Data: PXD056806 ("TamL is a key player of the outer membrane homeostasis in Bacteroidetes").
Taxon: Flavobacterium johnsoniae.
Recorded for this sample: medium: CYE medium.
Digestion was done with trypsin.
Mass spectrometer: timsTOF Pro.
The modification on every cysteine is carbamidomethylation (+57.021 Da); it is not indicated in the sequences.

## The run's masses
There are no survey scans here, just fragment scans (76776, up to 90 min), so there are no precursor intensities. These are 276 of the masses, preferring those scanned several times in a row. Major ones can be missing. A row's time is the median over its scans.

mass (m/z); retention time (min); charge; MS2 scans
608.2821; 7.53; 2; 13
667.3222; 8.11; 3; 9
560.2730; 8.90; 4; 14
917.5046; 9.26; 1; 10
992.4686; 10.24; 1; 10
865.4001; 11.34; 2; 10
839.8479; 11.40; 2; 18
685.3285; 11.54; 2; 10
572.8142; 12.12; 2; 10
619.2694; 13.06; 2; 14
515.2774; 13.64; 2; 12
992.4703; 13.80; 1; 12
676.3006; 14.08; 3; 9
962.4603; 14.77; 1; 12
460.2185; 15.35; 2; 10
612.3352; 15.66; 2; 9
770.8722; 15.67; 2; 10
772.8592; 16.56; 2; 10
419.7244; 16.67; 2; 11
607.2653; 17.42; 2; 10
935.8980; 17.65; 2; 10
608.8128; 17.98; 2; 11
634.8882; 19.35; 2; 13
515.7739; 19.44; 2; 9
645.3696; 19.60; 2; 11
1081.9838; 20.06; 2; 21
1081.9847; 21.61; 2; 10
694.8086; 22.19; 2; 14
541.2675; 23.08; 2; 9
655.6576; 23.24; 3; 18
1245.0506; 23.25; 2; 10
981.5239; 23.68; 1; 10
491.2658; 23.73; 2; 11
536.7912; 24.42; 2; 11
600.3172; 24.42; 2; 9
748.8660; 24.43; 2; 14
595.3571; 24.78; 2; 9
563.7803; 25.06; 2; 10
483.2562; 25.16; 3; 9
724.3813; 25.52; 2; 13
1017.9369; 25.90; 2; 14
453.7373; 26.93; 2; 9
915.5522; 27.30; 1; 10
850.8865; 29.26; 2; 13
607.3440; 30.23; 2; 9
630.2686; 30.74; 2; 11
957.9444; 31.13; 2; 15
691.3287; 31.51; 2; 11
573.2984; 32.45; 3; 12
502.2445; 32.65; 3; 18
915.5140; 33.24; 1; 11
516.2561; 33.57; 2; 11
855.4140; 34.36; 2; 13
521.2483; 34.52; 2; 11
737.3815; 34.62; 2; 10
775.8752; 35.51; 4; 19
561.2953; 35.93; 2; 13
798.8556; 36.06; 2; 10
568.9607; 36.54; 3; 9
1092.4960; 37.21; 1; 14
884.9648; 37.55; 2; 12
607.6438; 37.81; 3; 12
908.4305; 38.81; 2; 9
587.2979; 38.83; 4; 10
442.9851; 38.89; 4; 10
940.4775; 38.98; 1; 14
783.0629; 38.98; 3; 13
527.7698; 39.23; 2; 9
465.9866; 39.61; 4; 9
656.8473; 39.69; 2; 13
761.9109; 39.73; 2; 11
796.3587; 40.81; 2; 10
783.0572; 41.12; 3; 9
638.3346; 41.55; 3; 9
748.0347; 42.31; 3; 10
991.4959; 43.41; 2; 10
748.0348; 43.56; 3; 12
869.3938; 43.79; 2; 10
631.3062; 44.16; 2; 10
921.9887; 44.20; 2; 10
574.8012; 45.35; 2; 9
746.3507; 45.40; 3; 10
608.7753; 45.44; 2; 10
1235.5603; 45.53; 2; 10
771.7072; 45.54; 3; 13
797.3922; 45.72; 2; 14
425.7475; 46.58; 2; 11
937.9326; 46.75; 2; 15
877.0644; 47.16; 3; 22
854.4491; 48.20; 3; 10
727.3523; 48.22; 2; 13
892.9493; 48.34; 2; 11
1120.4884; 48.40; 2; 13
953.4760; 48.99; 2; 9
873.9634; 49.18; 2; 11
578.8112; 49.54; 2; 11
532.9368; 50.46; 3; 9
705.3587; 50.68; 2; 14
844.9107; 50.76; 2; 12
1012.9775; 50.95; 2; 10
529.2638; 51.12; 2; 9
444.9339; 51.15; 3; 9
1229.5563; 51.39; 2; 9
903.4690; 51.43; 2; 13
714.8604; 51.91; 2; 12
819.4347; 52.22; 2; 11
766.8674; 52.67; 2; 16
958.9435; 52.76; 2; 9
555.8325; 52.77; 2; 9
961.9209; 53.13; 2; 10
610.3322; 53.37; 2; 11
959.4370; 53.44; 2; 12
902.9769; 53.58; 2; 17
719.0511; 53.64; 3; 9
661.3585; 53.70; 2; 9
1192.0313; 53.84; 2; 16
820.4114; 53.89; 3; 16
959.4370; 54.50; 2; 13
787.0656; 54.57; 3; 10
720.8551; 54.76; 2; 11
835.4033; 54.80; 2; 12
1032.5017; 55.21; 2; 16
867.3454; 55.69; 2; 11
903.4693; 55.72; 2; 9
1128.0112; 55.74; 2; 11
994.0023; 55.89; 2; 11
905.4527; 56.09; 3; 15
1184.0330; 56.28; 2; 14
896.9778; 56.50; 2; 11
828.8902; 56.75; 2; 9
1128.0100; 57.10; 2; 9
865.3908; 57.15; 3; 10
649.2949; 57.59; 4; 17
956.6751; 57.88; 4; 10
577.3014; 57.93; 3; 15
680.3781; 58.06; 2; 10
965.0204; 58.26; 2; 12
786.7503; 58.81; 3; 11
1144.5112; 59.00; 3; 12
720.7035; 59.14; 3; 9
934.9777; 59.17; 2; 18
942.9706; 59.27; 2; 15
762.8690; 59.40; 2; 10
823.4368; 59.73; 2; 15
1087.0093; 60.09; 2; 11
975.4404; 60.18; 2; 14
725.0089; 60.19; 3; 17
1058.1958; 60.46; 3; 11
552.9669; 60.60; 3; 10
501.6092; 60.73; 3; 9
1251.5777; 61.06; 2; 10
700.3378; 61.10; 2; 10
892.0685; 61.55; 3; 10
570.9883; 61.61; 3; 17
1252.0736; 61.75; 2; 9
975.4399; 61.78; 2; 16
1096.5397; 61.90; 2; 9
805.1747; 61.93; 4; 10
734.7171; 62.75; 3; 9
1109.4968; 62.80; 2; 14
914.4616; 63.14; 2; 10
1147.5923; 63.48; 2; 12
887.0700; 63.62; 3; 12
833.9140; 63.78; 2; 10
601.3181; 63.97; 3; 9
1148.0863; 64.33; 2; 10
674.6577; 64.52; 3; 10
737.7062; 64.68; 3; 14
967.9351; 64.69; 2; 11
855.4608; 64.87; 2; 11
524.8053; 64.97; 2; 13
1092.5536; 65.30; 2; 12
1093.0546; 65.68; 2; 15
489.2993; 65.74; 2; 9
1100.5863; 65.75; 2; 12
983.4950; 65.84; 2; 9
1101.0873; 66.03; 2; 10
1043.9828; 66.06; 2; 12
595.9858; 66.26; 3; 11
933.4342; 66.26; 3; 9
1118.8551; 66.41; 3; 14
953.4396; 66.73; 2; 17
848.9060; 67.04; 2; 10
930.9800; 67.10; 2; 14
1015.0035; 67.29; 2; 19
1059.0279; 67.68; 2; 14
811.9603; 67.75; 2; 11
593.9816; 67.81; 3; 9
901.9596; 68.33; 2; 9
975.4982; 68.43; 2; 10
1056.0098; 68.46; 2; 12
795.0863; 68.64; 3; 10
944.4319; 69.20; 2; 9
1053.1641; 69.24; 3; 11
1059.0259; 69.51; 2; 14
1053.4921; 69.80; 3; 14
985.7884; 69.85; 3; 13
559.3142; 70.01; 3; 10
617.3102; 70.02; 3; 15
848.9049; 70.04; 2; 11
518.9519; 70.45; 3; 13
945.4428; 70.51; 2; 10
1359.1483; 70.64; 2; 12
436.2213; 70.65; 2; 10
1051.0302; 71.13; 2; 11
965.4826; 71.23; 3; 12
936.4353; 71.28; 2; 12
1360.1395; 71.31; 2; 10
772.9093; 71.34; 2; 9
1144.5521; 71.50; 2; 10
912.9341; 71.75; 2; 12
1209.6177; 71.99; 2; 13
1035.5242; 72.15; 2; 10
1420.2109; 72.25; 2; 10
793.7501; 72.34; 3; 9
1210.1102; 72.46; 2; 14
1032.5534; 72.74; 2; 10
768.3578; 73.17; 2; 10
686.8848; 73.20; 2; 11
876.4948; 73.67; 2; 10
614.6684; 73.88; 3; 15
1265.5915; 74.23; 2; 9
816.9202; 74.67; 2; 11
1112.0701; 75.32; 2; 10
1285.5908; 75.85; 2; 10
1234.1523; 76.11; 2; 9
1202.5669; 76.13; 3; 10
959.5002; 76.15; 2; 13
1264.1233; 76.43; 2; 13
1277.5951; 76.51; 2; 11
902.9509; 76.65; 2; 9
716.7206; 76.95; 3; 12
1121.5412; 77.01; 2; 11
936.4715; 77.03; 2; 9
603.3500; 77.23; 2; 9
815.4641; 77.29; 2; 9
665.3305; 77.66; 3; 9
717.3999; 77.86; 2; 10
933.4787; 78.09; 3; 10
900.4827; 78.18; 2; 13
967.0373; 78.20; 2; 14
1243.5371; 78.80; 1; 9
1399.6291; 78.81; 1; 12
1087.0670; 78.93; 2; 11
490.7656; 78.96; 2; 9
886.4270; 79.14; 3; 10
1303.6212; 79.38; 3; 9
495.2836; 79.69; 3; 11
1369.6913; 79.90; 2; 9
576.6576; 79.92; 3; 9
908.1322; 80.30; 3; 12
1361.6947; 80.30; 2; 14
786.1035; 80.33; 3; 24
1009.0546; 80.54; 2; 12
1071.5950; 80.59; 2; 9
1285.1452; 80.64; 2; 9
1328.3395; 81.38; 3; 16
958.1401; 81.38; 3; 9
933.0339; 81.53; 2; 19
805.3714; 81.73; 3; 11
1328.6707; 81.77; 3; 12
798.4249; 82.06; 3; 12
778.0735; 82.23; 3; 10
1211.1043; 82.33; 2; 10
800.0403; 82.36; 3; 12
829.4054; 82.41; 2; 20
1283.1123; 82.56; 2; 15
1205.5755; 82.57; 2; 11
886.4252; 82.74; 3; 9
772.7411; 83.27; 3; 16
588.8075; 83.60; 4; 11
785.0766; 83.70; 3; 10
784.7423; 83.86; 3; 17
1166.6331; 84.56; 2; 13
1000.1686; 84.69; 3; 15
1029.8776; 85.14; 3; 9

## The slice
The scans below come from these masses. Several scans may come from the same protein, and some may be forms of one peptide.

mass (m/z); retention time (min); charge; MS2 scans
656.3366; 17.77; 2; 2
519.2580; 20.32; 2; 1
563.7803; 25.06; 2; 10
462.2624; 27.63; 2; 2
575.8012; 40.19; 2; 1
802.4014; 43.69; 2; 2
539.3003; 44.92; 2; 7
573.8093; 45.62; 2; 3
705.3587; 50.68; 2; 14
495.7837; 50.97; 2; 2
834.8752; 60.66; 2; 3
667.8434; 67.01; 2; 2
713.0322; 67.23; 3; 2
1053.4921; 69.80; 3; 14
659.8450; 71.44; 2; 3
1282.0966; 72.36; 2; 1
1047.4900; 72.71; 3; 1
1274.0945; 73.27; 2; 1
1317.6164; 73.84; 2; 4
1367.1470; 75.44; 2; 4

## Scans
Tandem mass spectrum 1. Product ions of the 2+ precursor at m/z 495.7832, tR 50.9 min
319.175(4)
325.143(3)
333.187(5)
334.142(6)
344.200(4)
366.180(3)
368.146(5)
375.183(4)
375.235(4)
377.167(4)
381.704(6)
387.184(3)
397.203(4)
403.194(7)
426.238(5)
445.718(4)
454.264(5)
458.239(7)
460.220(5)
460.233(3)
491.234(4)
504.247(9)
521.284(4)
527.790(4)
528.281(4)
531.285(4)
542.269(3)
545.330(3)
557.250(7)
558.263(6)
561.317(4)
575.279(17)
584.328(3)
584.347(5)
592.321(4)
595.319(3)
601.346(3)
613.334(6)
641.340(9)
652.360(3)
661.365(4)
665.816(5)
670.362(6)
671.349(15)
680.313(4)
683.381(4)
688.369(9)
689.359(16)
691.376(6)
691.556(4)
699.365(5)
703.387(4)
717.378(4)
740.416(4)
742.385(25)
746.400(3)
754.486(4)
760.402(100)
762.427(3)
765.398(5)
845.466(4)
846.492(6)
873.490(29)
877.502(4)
Assignment: GKPFGTTALV
Estimated confidence: toss-up, 60%
Alternatives: something else, toss-up, 40%
Marked peaks: 504.247 = int PFGTT; 561.317 = y6; 575.279 = int PFGTTA; 661.365 = a7; 671.349 = b7-H2O; 689.359 = b7; 742.385 = b8-H2O; 760.402 = b8; 873.490 = b9

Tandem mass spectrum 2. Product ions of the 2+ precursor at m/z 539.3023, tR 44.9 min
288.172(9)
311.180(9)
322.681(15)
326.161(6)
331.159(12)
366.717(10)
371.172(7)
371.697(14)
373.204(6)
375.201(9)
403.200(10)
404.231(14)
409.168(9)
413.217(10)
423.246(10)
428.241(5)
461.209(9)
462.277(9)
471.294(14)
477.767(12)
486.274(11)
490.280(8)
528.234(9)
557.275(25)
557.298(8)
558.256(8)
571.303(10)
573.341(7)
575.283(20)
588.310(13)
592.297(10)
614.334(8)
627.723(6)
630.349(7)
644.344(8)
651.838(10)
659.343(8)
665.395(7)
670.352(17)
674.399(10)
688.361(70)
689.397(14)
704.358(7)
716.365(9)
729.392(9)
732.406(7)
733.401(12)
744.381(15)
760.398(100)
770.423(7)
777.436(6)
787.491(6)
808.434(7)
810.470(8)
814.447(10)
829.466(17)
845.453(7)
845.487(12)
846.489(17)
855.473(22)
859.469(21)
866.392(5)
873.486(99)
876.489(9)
Assignment: GKPFGTTALVS
Estimated confidence: toss-up, 40%
Alternatives: something else, toss-up, 60%
Marked peaks: 331.159 = int GTTA; 371.697 = b8-H2O++; 403.200 = int PFGT; 413.217 = b4-NH3; 428.241 = b9-H2O++; 477.767 = b10-H2O++; 490.280 = y5; 575.283 = int PFGTTA; 588.310 = b6; 630.349 = y7-H2O; 732.406 = a8; 760.398 = b8; 845.487 = a9; 855.473 = b9-H2O; 873.486 = b9

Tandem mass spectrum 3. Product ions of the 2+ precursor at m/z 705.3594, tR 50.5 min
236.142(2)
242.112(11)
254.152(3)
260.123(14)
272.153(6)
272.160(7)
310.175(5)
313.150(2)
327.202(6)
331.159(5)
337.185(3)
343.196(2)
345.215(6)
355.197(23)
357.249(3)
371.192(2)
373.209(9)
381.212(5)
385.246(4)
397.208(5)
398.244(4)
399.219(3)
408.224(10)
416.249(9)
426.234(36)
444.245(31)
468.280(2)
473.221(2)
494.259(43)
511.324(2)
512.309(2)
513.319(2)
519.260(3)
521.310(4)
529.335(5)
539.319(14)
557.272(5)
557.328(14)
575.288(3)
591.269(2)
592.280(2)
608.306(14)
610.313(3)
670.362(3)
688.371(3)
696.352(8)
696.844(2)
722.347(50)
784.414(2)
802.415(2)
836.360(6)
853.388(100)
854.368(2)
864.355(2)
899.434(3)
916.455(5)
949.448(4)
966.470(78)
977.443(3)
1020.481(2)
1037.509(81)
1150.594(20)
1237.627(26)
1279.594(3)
Assignment: TASLAIMNNPSYK
Estimated confidence: near certain, 99%
Marked peaks: 242.112 = b3-H2O; 254.152 = int ASL-H2O; 260.123 = b3; 272.160 = int ASL; 310.175 = y2; 343.196 = int ASLA; 345.215 = a4; 355.197 = b4-H2O; 373.209 = b4; 385.246 = int SLAI; 397.208 = y3; 416.249 = a5; 426.234 = b5-H2O; 444.245 = b5; 473.221 = int IMNN; 494.259 = y4; 519.260 = y9++; 529.335 = a6; 539.319 = b6-H2O; 557.328 = b6; 608.306 = y5; 610.313 = y11-H2O++; 670.362 = b7-H2O; 688.371 = b7; 696.352 = prec-H2O++; 696.844 = prec-NH3++; 722.347 = y6; 802.415 = b8; 836.360 = y7-NH3; 853.388 = y7; 899.434 = b9-NH3; 916.455 = b9; 949.448 = y8-NH3; 966.470 = y8; 1020.481 = y9-NH3; 1037.509 = y9; 1150.594 = y10; 1237.627 = y11

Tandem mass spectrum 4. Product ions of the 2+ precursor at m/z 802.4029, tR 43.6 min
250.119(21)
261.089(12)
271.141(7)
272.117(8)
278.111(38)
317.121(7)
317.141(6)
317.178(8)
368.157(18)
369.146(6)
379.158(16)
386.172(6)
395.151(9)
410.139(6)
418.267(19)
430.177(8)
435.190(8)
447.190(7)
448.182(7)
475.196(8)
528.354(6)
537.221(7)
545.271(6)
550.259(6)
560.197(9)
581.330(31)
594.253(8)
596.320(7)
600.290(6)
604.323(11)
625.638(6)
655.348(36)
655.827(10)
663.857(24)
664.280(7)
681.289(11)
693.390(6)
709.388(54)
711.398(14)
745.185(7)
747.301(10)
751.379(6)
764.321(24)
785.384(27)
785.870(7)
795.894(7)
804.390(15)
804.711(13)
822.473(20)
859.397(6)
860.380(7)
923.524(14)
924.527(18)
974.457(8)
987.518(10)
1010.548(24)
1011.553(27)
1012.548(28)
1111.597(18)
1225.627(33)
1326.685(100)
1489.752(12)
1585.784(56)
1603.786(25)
Assignment: NYTNTSTIQYGLTK
Estimated confidence: near certain, 99%
Marked peaks: 250.119 = a2; 261.089 = b2-NH3; 278.111 = b2; 379.158 = b3; 418.267 = y4; 475.196 = b4-H2O; 581.330 = y5; 594.253 = b5; 604.323 = y11-H2O++; 655.348 = y12-NH3++; 663.857 = y12++; 681.289 = b6; 709.388 = y6; 764.321 = b7-H2O; 822.473 = y7; 923.524 = y8; 1010.548 = y9; 1011.553 = y9 13C; 1012.548 = y9 13C2; 1111.597 = y10; 1225.627 = y11; 1326.685 = y12; 1489.752 = y13; 1603.786 = prec

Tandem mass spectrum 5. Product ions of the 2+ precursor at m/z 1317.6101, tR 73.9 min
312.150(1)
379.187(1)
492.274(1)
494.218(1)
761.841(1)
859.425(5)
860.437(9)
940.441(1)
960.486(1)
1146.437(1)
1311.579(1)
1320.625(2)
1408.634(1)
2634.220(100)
Assignment: SMSGYVFELYNNPATTGPDVTTGGR
Estimated confidence: toss-up, 60%
Alternatives: something else, toss-up, 40%
Marked peaks: 859.425 = y9; 960.486 = y10; 2634.220 = prec

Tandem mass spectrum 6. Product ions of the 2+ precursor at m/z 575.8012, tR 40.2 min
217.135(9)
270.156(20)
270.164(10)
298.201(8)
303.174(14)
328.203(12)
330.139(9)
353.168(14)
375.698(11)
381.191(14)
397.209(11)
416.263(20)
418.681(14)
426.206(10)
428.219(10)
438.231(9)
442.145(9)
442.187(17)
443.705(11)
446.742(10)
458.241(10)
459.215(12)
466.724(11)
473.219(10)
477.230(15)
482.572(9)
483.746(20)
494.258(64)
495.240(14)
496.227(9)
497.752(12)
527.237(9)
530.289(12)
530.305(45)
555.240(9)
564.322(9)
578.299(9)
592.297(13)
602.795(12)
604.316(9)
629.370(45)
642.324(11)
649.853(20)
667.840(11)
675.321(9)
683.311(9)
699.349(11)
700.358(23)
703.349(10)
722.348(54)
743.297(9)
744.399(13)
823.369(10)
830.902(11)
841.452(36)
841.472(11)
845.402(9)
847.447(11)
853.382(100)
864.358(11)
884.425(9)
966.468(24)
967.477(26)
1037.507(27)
Compared with scan 3, this peptide measures about 259.12 Da lighter. Shared peaks include scan 3's y3, y4, y6, y7, y8 and y9.
Assignment: LAIMNNPSYK
Estimated confidence: near certain, 99%
Marked peaks: 353.168 = y6-NH3++; 397.209 = y3; 418.681 = y7-NH3++; 473.219 = int IMNN; 477.230 = y4-NH3; 483.746 = y8++; 494.258 = y4; 722.348 = y6; 853.382 = y7; 966.468 = y8; 967.477 = y8 13C; 1037.507 = y9

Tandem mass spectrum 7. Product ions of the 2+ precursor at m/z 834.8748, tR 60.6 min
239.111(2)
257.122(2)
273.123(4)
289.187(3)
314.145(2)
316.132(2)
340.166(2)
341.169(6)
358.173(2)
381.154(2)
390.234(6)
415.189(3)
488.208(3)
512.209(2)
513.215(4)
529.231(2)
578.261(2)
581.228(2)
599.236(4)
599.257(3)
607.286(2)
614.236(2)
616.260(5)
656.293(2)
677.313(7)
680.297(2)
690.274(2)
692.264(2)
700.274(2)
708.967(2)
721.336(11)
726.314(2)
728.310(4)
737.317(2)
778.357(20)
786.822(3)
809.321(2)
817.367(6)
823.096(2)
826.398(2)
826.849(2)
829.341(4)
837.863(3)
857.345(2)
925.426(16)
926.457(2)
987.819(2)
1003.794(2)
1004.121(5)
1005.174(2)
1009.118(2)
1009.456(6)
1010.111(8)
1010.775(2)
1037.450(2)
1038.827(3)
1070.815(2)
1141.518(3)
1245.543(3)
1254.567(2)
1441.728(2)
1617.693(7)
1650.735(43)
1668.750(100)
Assignment: QQTGNSQFTGDDTAAK
Estimated confidence: near certain, 99%
Marked peaks: 239.111 = b2-H2O; 257.122 = b2; 289.187 = y3; 340.166 = b3-H2O; 358.173 = b3; 390.234 = y4; 415.189 = b4; 512.209 = b5-NH3; 529.231 = b5; 599.236 = b6-NH3; 616.260 = b6; 656.293 = y13++; 677.313 = y7; 726.314 = b7-H2O; 778.357 = y8; 925.426 = y9; 1254.567 = y12; 1668.750 = prec

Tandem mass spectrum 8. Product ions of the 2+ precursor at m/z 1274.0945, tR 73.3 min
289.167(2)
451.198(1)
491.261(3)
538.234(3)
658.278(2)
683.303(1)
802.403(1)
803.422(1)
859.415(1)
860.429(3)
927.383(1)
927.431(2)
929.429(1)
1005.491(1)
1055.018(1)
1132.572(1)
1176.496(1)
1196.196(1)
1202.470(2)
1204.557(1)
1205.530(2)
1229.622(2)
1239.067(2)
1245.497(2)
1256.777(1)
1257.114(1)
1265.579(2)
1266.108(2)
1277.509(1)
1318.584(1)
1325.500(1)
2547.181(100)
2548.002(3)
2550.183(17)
Assignment: MSGYVFELYNNPATTGPDVTTGGR
Estimated confidence: very likely, 90%
Marked peaks: 289.167 = y3; 491.261 = y5; 538.234 = b5; 802.403 = y8; 859.415 = y9; 927.431 = b8; 1005.491 = y19++; 1055.018 = y20++; 1132.572 = y12; 1204.557 = b10; 1229.622 = y13; 1265.579 = prec-NH3++; 1318.584 = b11

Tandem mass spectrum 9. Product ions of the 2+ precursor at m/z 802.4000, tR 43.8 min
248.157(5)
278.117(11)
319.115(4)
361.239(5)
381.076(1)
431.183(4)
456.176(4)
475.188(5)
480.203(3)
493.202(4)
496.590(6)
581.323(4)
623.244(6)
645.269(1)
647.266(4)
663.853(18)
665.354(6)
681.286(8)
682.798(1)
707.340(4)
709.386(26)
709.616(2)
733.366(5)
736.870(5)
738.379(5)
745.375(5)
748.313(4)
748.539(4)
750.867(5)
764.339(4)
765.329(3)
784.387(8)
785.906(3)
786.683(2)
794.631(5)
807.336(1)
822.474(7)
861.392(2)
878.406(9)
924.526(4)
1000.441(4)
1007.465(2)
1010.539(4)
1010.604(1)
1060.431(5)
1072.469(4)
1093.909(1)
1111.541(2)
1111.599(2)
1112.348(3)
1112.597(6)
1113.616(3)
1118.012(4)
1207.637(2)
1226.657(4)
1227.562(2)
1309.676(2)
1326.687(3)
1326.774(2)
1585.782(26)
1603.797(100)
The same precursor as scan 4 and at about the same time. The peaks in common include scan 4's b6, y5, y6, y7, y9, y10, y12 and y12++.
Assignment: NYTNTSTIQYGLTK
Estimated confidence: near certain, 99%
Marked peaks: 248.157 = y2; 278.117 = b2; 361.239 = y3; 475.188 = b4-H2O; 493.202 = b4; 581.323 = y5; 663.853 = y12++; 681.286 = b6; 709.386 = y6; 736.870 = y13-NH3++; 745.375 = y13++; 822.474 = y7; 878.406 = b8-NH3; 1010.539 = y9; 1111.599 = y10; 1207.637 = y11-H2O; 1309.676 = y12-NH3; 1326.687 = y12; 1603.797 = prec

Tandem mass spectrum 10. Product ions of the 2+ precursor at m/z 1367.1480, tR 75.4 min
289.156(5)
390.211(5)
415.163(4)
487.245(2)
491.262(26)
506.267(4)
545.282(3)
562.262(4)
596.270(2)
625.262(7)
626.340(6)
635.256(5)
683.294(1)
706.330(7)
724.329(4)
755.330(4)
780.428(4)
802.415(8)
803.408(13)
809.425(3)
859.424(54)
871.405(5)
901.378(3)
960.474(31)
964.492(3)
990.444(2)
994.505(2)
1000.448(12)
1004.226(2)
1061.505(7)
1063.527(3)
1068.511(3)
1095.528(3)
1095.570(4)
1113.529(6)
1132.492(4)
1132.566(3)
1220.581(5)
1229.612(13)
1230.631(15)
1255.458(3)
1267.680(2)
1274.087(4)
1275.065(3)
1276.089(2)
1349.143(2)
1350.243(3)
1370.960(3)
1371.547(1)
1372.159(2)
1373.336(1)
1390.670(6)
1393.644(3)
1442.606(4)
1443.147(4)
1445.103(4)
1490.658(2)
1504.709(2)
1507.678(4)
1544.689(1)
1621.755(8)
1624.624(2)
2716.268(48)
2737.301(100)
Against scan 8, this peptide measures about 186.11 Da heavier. The peaks in common include that scan's y5, y8, y9, y12 and y13. Moved by the same mass: scan 8's b5 to 724.329 (b7 here), b8 to 1113.529 (b10 here).
Assignment: VSMSGYVFELYNNPATTGPDVTTGGR
Estimated confidence: near certain, 99%
Marked peaks: 289.156 = y3; 390.211 = y4; 491.262 = y5; 625.262 = b6; 706.330 = b7-H2O; 724.329 = b7; 802.415 = y8; 859.424 = y9; 871.405 = b8; 960.474 = y10; 1000.448 = b9; 1061.505 = y11; 1095.528 = b10-H2O; 1113.529 = b10; 1132.566 = y12; 1229.612 = y13; 1274.087 = y24++

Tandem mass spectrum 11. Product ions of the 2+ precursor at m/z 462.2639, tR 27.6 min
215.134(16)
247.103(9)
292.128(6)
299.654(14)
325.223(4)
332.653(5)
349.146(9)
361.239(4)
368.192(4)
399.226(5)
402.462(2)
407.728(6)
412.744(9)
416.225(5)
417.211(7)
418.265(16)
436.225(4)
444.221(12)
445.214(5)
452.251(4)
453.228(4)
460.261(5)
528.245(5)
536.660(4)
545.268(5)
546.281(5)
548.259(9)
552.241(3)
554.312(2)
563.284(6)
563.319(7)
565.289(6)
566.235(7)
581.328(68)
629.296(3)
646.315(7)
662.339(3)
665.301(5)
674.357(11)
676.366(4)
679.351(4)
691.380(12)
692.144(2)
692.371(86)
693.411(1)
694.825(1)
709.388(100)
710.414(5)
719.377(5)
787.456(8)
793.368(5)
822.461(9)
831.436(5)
Compared with scan 9, the neutral mass is about 680.27 Da lighter. Recurring here: that scan's y3, y5, y6 and y7.
Assignment: TIQYGLTK
Estimated confidence: near certain, 99%
Marked peaks: 292.128 = int QY; 361.239 = y3; 418.265 = y4; 545.268 = b5-H2O; 563.284 = b5; 563.319 = y5-H2O; 581.328 = y5; 676.366 = b6; 691.380 = y6-H2O; 709.388 = y6; 822.461 = y7

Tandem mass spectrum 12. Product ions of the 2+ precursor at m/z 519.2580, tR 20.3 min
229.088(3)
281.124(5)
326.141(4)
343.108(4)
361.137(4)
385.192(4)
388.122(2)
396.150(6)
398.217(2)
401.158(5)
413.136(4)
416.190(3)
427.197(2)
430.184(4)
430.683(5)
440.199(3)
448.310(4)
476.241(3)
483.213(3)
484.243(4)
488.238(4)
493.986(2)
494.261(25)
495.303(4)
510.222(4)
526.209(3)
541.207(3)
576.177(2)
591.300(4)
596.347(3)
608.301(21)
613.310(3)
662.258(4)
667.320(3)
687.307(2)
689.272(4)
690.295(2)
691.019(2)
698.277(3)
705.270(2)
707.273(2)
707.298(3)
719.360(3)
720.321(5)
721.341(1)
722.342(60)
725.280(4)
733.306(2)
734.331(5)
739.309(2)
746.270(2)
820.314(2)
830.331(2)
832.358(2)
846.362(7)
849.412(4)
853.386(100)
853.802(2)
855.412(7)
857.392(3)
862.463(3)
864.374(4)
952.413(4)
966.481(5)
Relative to scan 6, the neutral mass is about 113.09 Da lighter. Shared peaks include that scan's y4, y6, y7 and y8. Shifted by that mass, divided by the ion's charge: that scan's y8++ to 427.197 (y7++ here).
Assignment: AIMNNPSYK
Estimated confidence: near certain, 99%
Marked peaks: 427.197 = y7++; 494.261 = y4; 608.301 = y5; 722.342 = y6; 853.386 = y7; 966.481 = y8

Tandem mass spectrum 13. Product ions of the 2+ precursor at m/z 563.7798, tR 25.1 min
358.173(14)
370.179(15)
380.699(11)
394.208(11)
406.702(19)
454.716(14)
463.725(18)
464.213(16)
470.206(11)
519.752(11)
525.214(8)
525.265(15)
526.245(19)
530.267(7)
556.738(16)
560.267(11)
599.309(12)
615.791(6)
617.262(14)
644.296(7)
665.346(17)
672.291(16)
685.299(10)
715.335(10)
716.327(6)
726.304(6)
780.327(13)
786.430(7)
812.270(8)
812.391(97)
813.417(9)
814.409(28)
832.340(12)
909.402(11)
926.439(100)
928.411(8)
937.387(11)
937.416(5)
Assignment: TVNPANYGYK
Estimated confidence: near certain, 99%
Marked peaks: 358.173 = y6++; 394.208 = b4-H2O; 406.702 = y7++; 463.725 = y8++; 530.267 = y4; 644.296 = y5; 715.335 = y6; 812.391 = y7; 909.402 = y8-NH3; 926.439 = y8

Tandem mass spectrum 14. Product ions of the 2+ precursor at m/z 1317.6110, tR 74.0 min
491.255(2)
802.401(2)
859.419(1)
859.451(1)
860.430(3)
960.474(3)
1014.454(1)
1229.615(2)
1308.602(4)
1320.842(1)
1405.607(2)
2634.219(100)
Relative to scan 8, this peptide measures about 87.03 Da heavier. Recurring here: scan 8's y5, y8, y9 and y13. Moved by the same mass: that scan's b8 to 1014.454 (b9 here), b11 to 1405.607 (b12 here).
Assignment: SMSGYVFELYNNPATTGPDVTTGGR
Estimated confidence: very likely, 90%
Marked peaks: 491.255 = y5; 802.401 = y8; 859.419 = y9; 960.474 = y10; 1014.454 = b9; 1229.615 = y13; 1308.602 = prec-H2O++; 1405.607 = b12; 2634.219 = prec

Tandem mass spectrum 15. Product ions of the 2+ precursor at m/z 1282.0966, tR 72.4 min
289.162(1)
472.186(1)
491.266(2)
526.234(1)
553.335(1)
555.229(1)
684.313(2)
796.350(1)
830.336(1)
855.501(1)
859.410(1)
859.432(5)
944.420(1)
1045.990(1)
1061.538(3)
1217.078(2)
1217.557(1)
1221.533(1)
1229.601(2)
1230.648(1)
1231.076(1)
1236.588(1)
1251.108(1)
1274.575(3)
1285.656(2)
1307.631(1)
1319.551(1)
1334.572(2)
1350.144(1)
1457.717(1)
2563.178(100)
Against scan 8, the neutral mass is about 16.00 Da heavier. Recurring here: that scan's y3, y5, y9 and y13. Moved by the same mass: that scan's b11 to 1334.572.
Assignment: M(ox)SGYVFELYNNPATTGPDVTTGGR
Estimated confidence: very likely, 90%
Marked peaks: 289.162 = y3; 491.266 = y5; 830.336 = b7; 859.432 = y9; 1045.990 = y20-H2O++; 1061.538 = y11; 1229.601 = y13; 1334.572 = b11; 1457.717 = y15; 2563.178 = prec

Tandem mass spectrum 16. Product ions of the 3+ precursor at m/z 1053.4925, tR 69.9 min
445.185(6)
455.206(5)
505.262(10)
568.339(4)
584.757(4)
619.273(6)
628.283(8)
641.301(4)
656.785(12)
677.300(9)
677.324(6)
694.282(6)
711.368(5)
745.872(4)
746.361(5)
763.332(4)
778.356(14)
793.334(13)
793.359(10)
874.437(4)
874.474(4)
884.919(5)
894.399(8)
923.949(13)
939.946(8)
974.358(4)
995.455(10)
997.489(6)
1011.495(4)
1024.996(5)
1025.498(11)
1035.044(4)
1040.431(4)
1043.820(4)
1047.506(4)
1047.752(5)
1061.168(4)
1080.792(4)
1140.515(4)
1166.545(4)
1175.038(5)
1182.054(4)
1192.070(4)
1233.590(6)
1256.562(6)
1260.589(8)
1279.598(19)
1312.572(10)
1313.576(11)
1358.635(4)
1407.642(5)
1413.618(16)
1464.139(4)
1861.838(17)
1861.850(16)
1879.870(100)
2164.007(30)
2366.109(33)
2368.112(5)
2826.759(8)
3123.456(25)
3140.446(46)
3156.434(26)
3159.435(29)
Assignment: WAADSYVTTNGLPIQQTGN(deam)SQFTGDDTAAK
Estimated confidence: very likely, 85%
Alternatives: something else, long shot, 15%
Marked peaks: 505.262 = y5; 619.273 = y12-H2O++; 628.283 = y12++; 656.785 = y13++; 677.300 = y7; 694.282 = b6; 778.356 = y8; 793.359 = b7; 894.399 = b8; 995.455 = b9; 1025.498 = y20++; 1047.506 = prec-H2O+++; 1140.515 = y11; 1175.038 = y23-NH3++; 1279.598 = b12; 1312.572 = y13; 1313.576 = y13 13C; 1358.635 = b13-H2O; 1413.618 = y14; 1861.850 = y18-H2O; 1879.870 = y18; 2164.007 = y21; 2366.109 = y23

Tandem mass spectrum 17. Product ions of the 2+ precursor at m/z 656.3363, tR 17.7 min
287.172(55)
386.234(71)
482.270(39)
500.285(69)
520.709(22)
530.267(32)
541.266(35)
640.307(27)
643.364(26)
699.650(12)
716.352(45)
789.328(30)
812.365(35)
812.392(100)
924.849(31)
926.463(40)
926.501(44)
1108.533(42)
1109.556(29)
Assignment: GKTVNPANYGYK
Estimated confidence: likely, 65%
Alternatives: something else, long shot, 35%
Marked peaks: 287.172 = b3; 386.234 = b4; 482.270 = b5-H2O; 500.285 = b5; 530.267 = y4; 812.392 = y7; 1108.533 = y10-H2O

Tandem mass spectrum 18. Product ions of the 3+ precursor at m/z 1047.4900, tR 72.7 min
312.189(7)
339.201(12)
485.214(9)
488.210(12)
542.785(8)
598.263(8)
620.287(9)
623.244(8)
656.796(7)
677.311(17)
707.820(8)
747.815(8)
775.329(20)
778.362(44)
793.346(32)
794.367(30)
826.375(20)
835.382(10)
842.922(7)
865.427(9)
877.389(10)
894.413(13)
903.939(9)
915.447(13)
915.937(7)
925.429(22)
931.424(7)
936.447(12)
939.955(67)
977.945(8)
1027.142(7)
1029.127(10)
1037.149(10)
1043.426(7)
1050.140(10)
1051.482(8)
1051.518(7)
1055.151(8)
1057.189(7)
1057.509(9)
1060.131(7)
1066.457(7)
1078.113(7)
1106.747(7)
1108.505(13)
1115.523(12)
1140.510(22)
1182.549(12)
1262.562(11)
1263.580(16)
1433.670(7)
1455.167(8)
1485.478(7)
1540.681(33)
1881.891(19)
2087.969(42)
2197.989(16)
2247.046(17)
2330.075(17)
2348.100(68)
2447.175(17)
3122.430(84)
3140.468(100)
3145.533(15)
Assignment: WAADSYVTTN(-nh3)GLPIQQTGNSQFTGDDTAAK
Estimated confidence: long shot, 30%
Alternatives: something else, likely, 70%
Marked peaks: 339.201 = int PIQ; 620.287 = y6; 677.311 = y7; 775.329 = b7-H2O; 778.362 = y8; 793.346 = b7; 826.375 = y16-NH3++; 894.413 = b8; 925.429 = y9; 931.424 = y18-NH3++; 939.955 = y18++; 1115.523 = y22-NH3++; 1140.510 = y11; 1262.562 = b12; 1433.670 = y28-NH3++; 1540.681 = y15; 2087.969 = b20; 2197.989 = b21-H2O; 2247.046 = y22; 2330.075 = y23-H2O; 2348.100 = y23; 2447.175 = y24

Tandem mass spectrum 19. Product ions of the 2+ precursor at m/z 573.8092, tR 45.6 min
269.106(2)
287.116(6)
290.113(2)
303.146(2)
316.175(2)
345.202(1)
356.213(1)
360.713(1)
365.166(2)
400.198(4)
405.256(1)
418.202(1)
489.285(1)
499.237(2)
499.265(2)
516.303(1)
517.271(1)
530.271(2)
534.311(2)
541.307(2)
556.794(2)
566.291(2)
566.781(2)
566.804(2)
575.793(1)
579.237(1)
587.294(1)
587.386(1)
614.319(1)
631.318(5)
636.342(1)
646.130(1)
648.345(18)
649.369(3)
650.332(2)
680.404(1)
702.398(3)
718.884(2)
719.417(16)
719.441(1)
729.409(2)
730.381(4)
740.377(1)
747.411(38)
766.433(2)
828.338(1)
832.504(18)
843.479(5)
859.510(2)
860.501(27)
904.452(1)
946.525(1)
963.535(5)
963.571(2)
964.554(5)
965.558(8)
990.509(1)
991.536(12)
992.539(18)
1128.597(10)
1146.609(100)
Assignment: RYLTNVLMH
Estimated confidence: toss-up, 50%
Alternatives: RYLTNVIMH, toss-up, 50%
The I/L forms fit the peaks equally well.
Marked peaks for the first candidate: 269.106 = y2-H2O; 287.116 = y2; 303.146 = b2-NH3; 400.198 = y3; 405.256 = a3; 499.265 = y4; 516.303 = b4-H2O; 517.271 = b4-NH3; 534.311 = b4; 631.318 = b5-NH3; 648.345 = b5; 719.417 = a6; 729.409 = b6-H2O; 730.381 = b6-NH3; 747.411 = b6; 832.504 = a7; 843.479 = b7-NH3; 860.501 = b7; 963.535 = a8; 990.509 = y8; 991.536 = b8; 1146.609 = prec

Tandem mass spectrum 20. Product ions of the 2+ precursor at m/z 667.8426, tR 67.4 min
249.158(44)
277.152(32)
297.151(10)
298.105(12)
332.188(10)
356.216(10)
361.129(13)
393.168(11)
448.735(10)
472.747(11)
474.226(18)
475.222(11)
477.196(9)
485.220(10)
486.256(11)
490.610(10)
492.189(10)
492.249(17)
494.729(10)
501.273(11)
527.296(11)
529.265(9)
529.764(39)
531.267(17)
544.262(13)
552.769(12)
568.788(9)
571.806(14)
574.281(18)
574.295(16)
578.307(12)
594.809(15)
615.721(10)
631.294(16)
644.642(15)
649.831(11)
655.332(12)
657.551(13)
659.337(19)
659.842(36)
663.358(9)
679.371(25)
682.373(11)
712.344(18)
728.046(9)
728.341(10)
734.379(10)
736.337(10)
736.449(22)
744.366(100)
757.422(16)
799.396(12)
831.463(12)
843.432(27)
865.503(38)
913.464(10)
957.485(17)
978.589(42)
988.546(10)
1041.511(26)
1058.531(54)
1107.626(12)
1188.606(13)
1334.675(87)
Assignment: YLTNVLM(ox)HSLQ
Estimated confidence: toss-up, 50%
Alternatives: YLTNVIM(ox)HSLQ, toss-up, 50%
The I/L forms fit the peaks equally well.
Marked peaks for the first candidate: 249.158 = a2; 277.152 = b2; 474.226 = b4-H2O; 475.222 = b4-NH3; 485.220 = int LM(ox)HS; 492.249 = b4; 529.265 = b9-H2O++; 529.764 = y9++; 574.281 = b5-NH3; 594.809 = b10++; 631.294 = y5; 659.337 = prec-NH3++; 744.366 = y6; 843.432 = y7; 957.485 = y8; 1041.511 = y9-NH3; 1058.531 = y9; 1188.606 = b10; 1334.675 = prec

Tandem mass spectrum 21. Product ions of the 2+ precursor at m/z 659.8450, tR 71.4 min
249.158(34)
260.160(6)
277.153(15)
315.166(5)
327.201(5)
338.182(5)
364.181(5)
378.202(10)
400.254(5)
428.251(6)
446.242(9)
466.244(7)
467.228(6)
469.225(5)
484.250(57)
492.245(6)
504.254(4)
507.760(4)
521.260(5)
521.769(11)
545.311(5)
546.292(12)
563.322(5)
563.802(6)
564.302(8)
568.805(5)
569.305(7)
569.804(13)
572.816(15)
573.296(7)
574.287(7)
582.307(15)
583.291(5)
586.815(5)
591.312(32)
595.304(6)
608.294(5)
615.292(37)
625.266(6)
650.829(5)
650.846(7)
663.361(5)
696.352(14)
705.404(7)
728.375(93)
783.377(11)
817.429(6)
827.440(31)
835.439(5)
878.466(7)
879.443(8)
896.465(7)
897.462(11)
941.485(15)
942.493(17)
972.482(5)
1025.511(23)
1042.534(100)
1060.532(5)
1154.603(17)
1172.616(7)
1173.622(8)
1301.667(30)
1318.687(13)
Assignment: YLTNVLMHSLQ
Estimated confidence: toss-up, 50%
Alternatives: YLTNVIMHSLQ, toss-up, 50%
The I/L forms fit the peaks equally well.
Marked peaks for the first candidate: 249.158 = a2; 260.160 = y2; 277.153 = b2; 315.166 = int TNV; 327.201 = int NVL; 338.182 = int HSL; 378.202 = b3; 428.251 = int LTNV; 466.244 = y4-H2O; 467.228 = y4-NH3; 469.225 = int LMHS; 484.250 = y4; 492.245 = b4; 521.260 = b9-H2O++; 521.769 = y9++; 563.322 = a5; 569.305 = y10-H2O++; 569.804 = y10-NH3++; 573.296 = b5-H2O; 574.287 = b5-NH3; 586.815 = b10++; 591.312 = b5; 615.292 = y5; 650.846 = prec-H2O++; 728.375 = y6; 817.429 = b7-H2O; 827.440 = y7; 835.439 = b7; 941.485 = y8; 942.493 = y8 13C; 1025.511 = y9-NH3; 1042.534 = y9; 1154.603 = b10-H2O; 1172.616 = b10; 1173.622 = b10 13C; 1318.687 = prec

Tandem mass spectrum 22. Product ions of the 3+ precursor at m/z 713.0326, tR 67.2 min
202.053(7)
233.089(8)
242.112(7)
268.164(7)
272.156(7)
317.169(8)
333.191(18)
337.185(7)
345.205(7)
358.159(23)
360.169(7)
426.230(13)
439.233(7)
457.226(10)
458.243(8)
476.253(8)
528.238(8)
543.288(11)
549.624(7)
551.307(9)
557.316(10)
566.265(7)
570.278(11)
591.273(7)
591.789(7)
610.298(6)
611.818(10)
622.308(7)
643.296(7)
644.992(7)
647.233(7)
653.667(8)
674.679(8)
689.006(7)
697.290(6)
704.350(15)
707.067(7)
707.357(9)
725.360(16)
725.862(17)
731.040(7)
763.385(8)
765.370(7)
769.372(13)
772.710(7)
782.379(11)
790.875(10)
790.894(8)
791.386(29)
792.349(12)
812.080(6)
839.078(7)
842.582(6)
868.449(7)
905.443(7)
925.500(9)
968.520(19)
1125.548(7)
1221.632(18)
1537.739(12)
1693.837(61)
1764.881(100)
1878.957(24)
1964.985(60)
Relative to scan 3, this peptide measures about 727.37 Da heavier. Moved by the same mass: scan 3's y4 to 1221.632 (y10 here), y8 to 1693.837 (y14 here), y9 to 1764.881 (y15 here), y11 to 1964.985 (y17 here).
Assignment: TASLAIMNNPSYKLNADWK
Estimated confidence: very likely, 90%
Marked peaks: 242.112 = b3-H2O; 333.191 = y2; 426.230 = b5-H2O; 476.253 = int PSYK; 707.357 = prec-NH3+++; 725.360 = y12++; 725.862 = y12++ 13C; 782.379 = y13-NH3++; 790.875 = y13++; 1221.632 = y10; 1693.837 = y14; 1764.881 = y15; 1964.985 = y17

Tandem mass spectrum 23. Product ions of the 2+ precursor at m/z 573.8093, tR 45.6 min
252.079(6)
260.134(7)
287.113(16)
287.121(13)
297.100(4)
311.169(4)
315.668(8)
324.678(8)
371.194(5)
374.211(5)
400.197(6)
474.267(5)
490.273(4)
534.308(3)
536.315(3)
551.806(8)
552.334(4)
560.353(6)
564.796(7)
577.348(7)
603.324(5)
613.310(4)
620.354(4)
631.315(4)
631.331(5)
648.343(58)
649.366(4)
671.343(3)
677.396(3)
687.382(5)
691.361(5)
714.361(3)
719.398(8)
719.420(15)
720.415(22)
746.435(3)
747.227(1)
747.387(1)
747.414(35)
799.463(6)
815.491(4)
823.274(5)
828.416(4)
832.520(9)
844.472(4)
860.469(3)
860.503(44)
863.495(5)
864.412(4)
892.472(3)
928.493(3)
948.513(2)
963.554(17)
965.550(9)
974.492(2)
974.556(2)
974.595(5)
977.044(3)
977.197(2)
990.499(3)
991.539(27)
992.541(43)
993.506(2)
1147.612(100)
Assignment: RYLTNVLMH
Estimated confidence: toss-up, 50%
Alternatives: RYLTNVIMH, toss-up, 50%
The I/L forms fit the peaks equally well.
Marked peaks for the first candidate: 287.121 = y2; 315.668 = b5-H2O++; 324.678 = b5++; 374.211 = b6++; 400.197 = y3; 534.308 = b4; 564.796 = prec-H2O++; 613.310 = y5; 620.354 = a5; 631.315 = b5-NH3; 648.343 = b5; 714.361 = y6; 719.420 = a6; 747.414 = b6; 860.503 = b7; 990.499 = y8; 991.539 = b8

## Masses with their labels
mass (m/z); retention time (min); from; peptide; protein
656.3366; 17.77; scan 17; GKTVNPANYGYK (uncertain); RagB/SusD domain protein (A5FAF6), if the peptide is right
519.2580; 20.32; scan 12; AIMNNPSYK; RagB/SusD domain protein (A5FAF6)
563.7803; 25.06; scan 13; TVNPANYGYK; RagB/SusD domain protein (A5FAF6)
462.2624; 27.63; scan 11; TIQYGLTK; RagB/SusD domain protein (A5FAF6)
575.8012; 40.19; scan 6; LAIMNNPSYK; RagB/SusD domain protein (A5FAF6)
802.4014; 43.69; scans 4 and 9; NYTNTSTIQYGLTK; RagB/SusD domain protein (A5FAF6)
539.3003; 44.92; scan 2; GKPFGTTALVS (only a guess); RagB/SusD domain protein (A5FAF6), if the peptide is right
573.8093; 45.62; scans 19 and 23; RYLTNVLMH (I or L uncertain); RagB/SusD domain protein (A5FAF6)
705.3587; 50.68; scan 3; TASLAIMNNPSYK; RagB/SusD domain protein (A5FAF6)
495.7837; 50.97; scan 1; GKPFGTTALV (uncertain); RagB/SusD domain protein (A5FAF6), if the peptide is right
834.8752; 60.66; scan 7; QQTGNSQFTGDDTAAK; RagB/SusD domain protein (A5FAF6)
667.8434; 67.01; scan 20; YLTNVLM(ox)HSLQ (I or L uncertain); RagB/SusD domain protein (A5FAF6)
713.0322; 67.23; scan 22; TASLAIMNNPSYKLNADWK; RagB/SusD domain protein (A5FAF6)
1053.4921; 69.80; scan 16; WAADSYVTTNGLPIQQTGN(deam)SQFTGDDTAAK; RagB/SusD domain protein (A5FAF6)
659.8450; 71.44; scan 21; YLTNVLMHSLQ (I or L uncertain); RagB/SusD domain protein (A5FAF6)
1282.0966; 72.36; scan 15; M(ox)SGYVFELYNNPATTGPDVTTGGR; RagB/SusD domain protein (A5FAF6)
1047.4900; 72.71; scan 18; WAADSYVTTN(-nh3)GLPIQQTGNSQFTGDDTAAK (only a guess); RagB/SusD domain protein (A5FAF6), if the peptide is right
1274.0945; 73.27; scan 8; MSGYVFELYNNPATTGPDVTTGGR; RagB/SusD domain protein (A5FAF6)
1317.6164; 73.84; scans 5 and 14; SMSGYVFELYNNPATTGPDVTTGGR; RagB/SusD domain protein (A5FAF6)
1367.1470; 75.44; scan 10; VSMSGYVFELYNNPATTGPDVTTGGR; RagB/SusD domain protein (A5FAF6)

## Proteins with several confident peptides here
- Scans 3, 4, 6, 7, 8, 9, 10, 11, 12, 13, 14, 15, 16, 19, 20, 21, 22 and 23: 14 peptides of RagB/SusD domain protein (Fjoh_4815, A5FAF6). These scans cover residues 246-264, 283-338, 350-359 and 369-394 of its 577 residues. Scans 1, 2, 5, 17 and 18 may belong here too.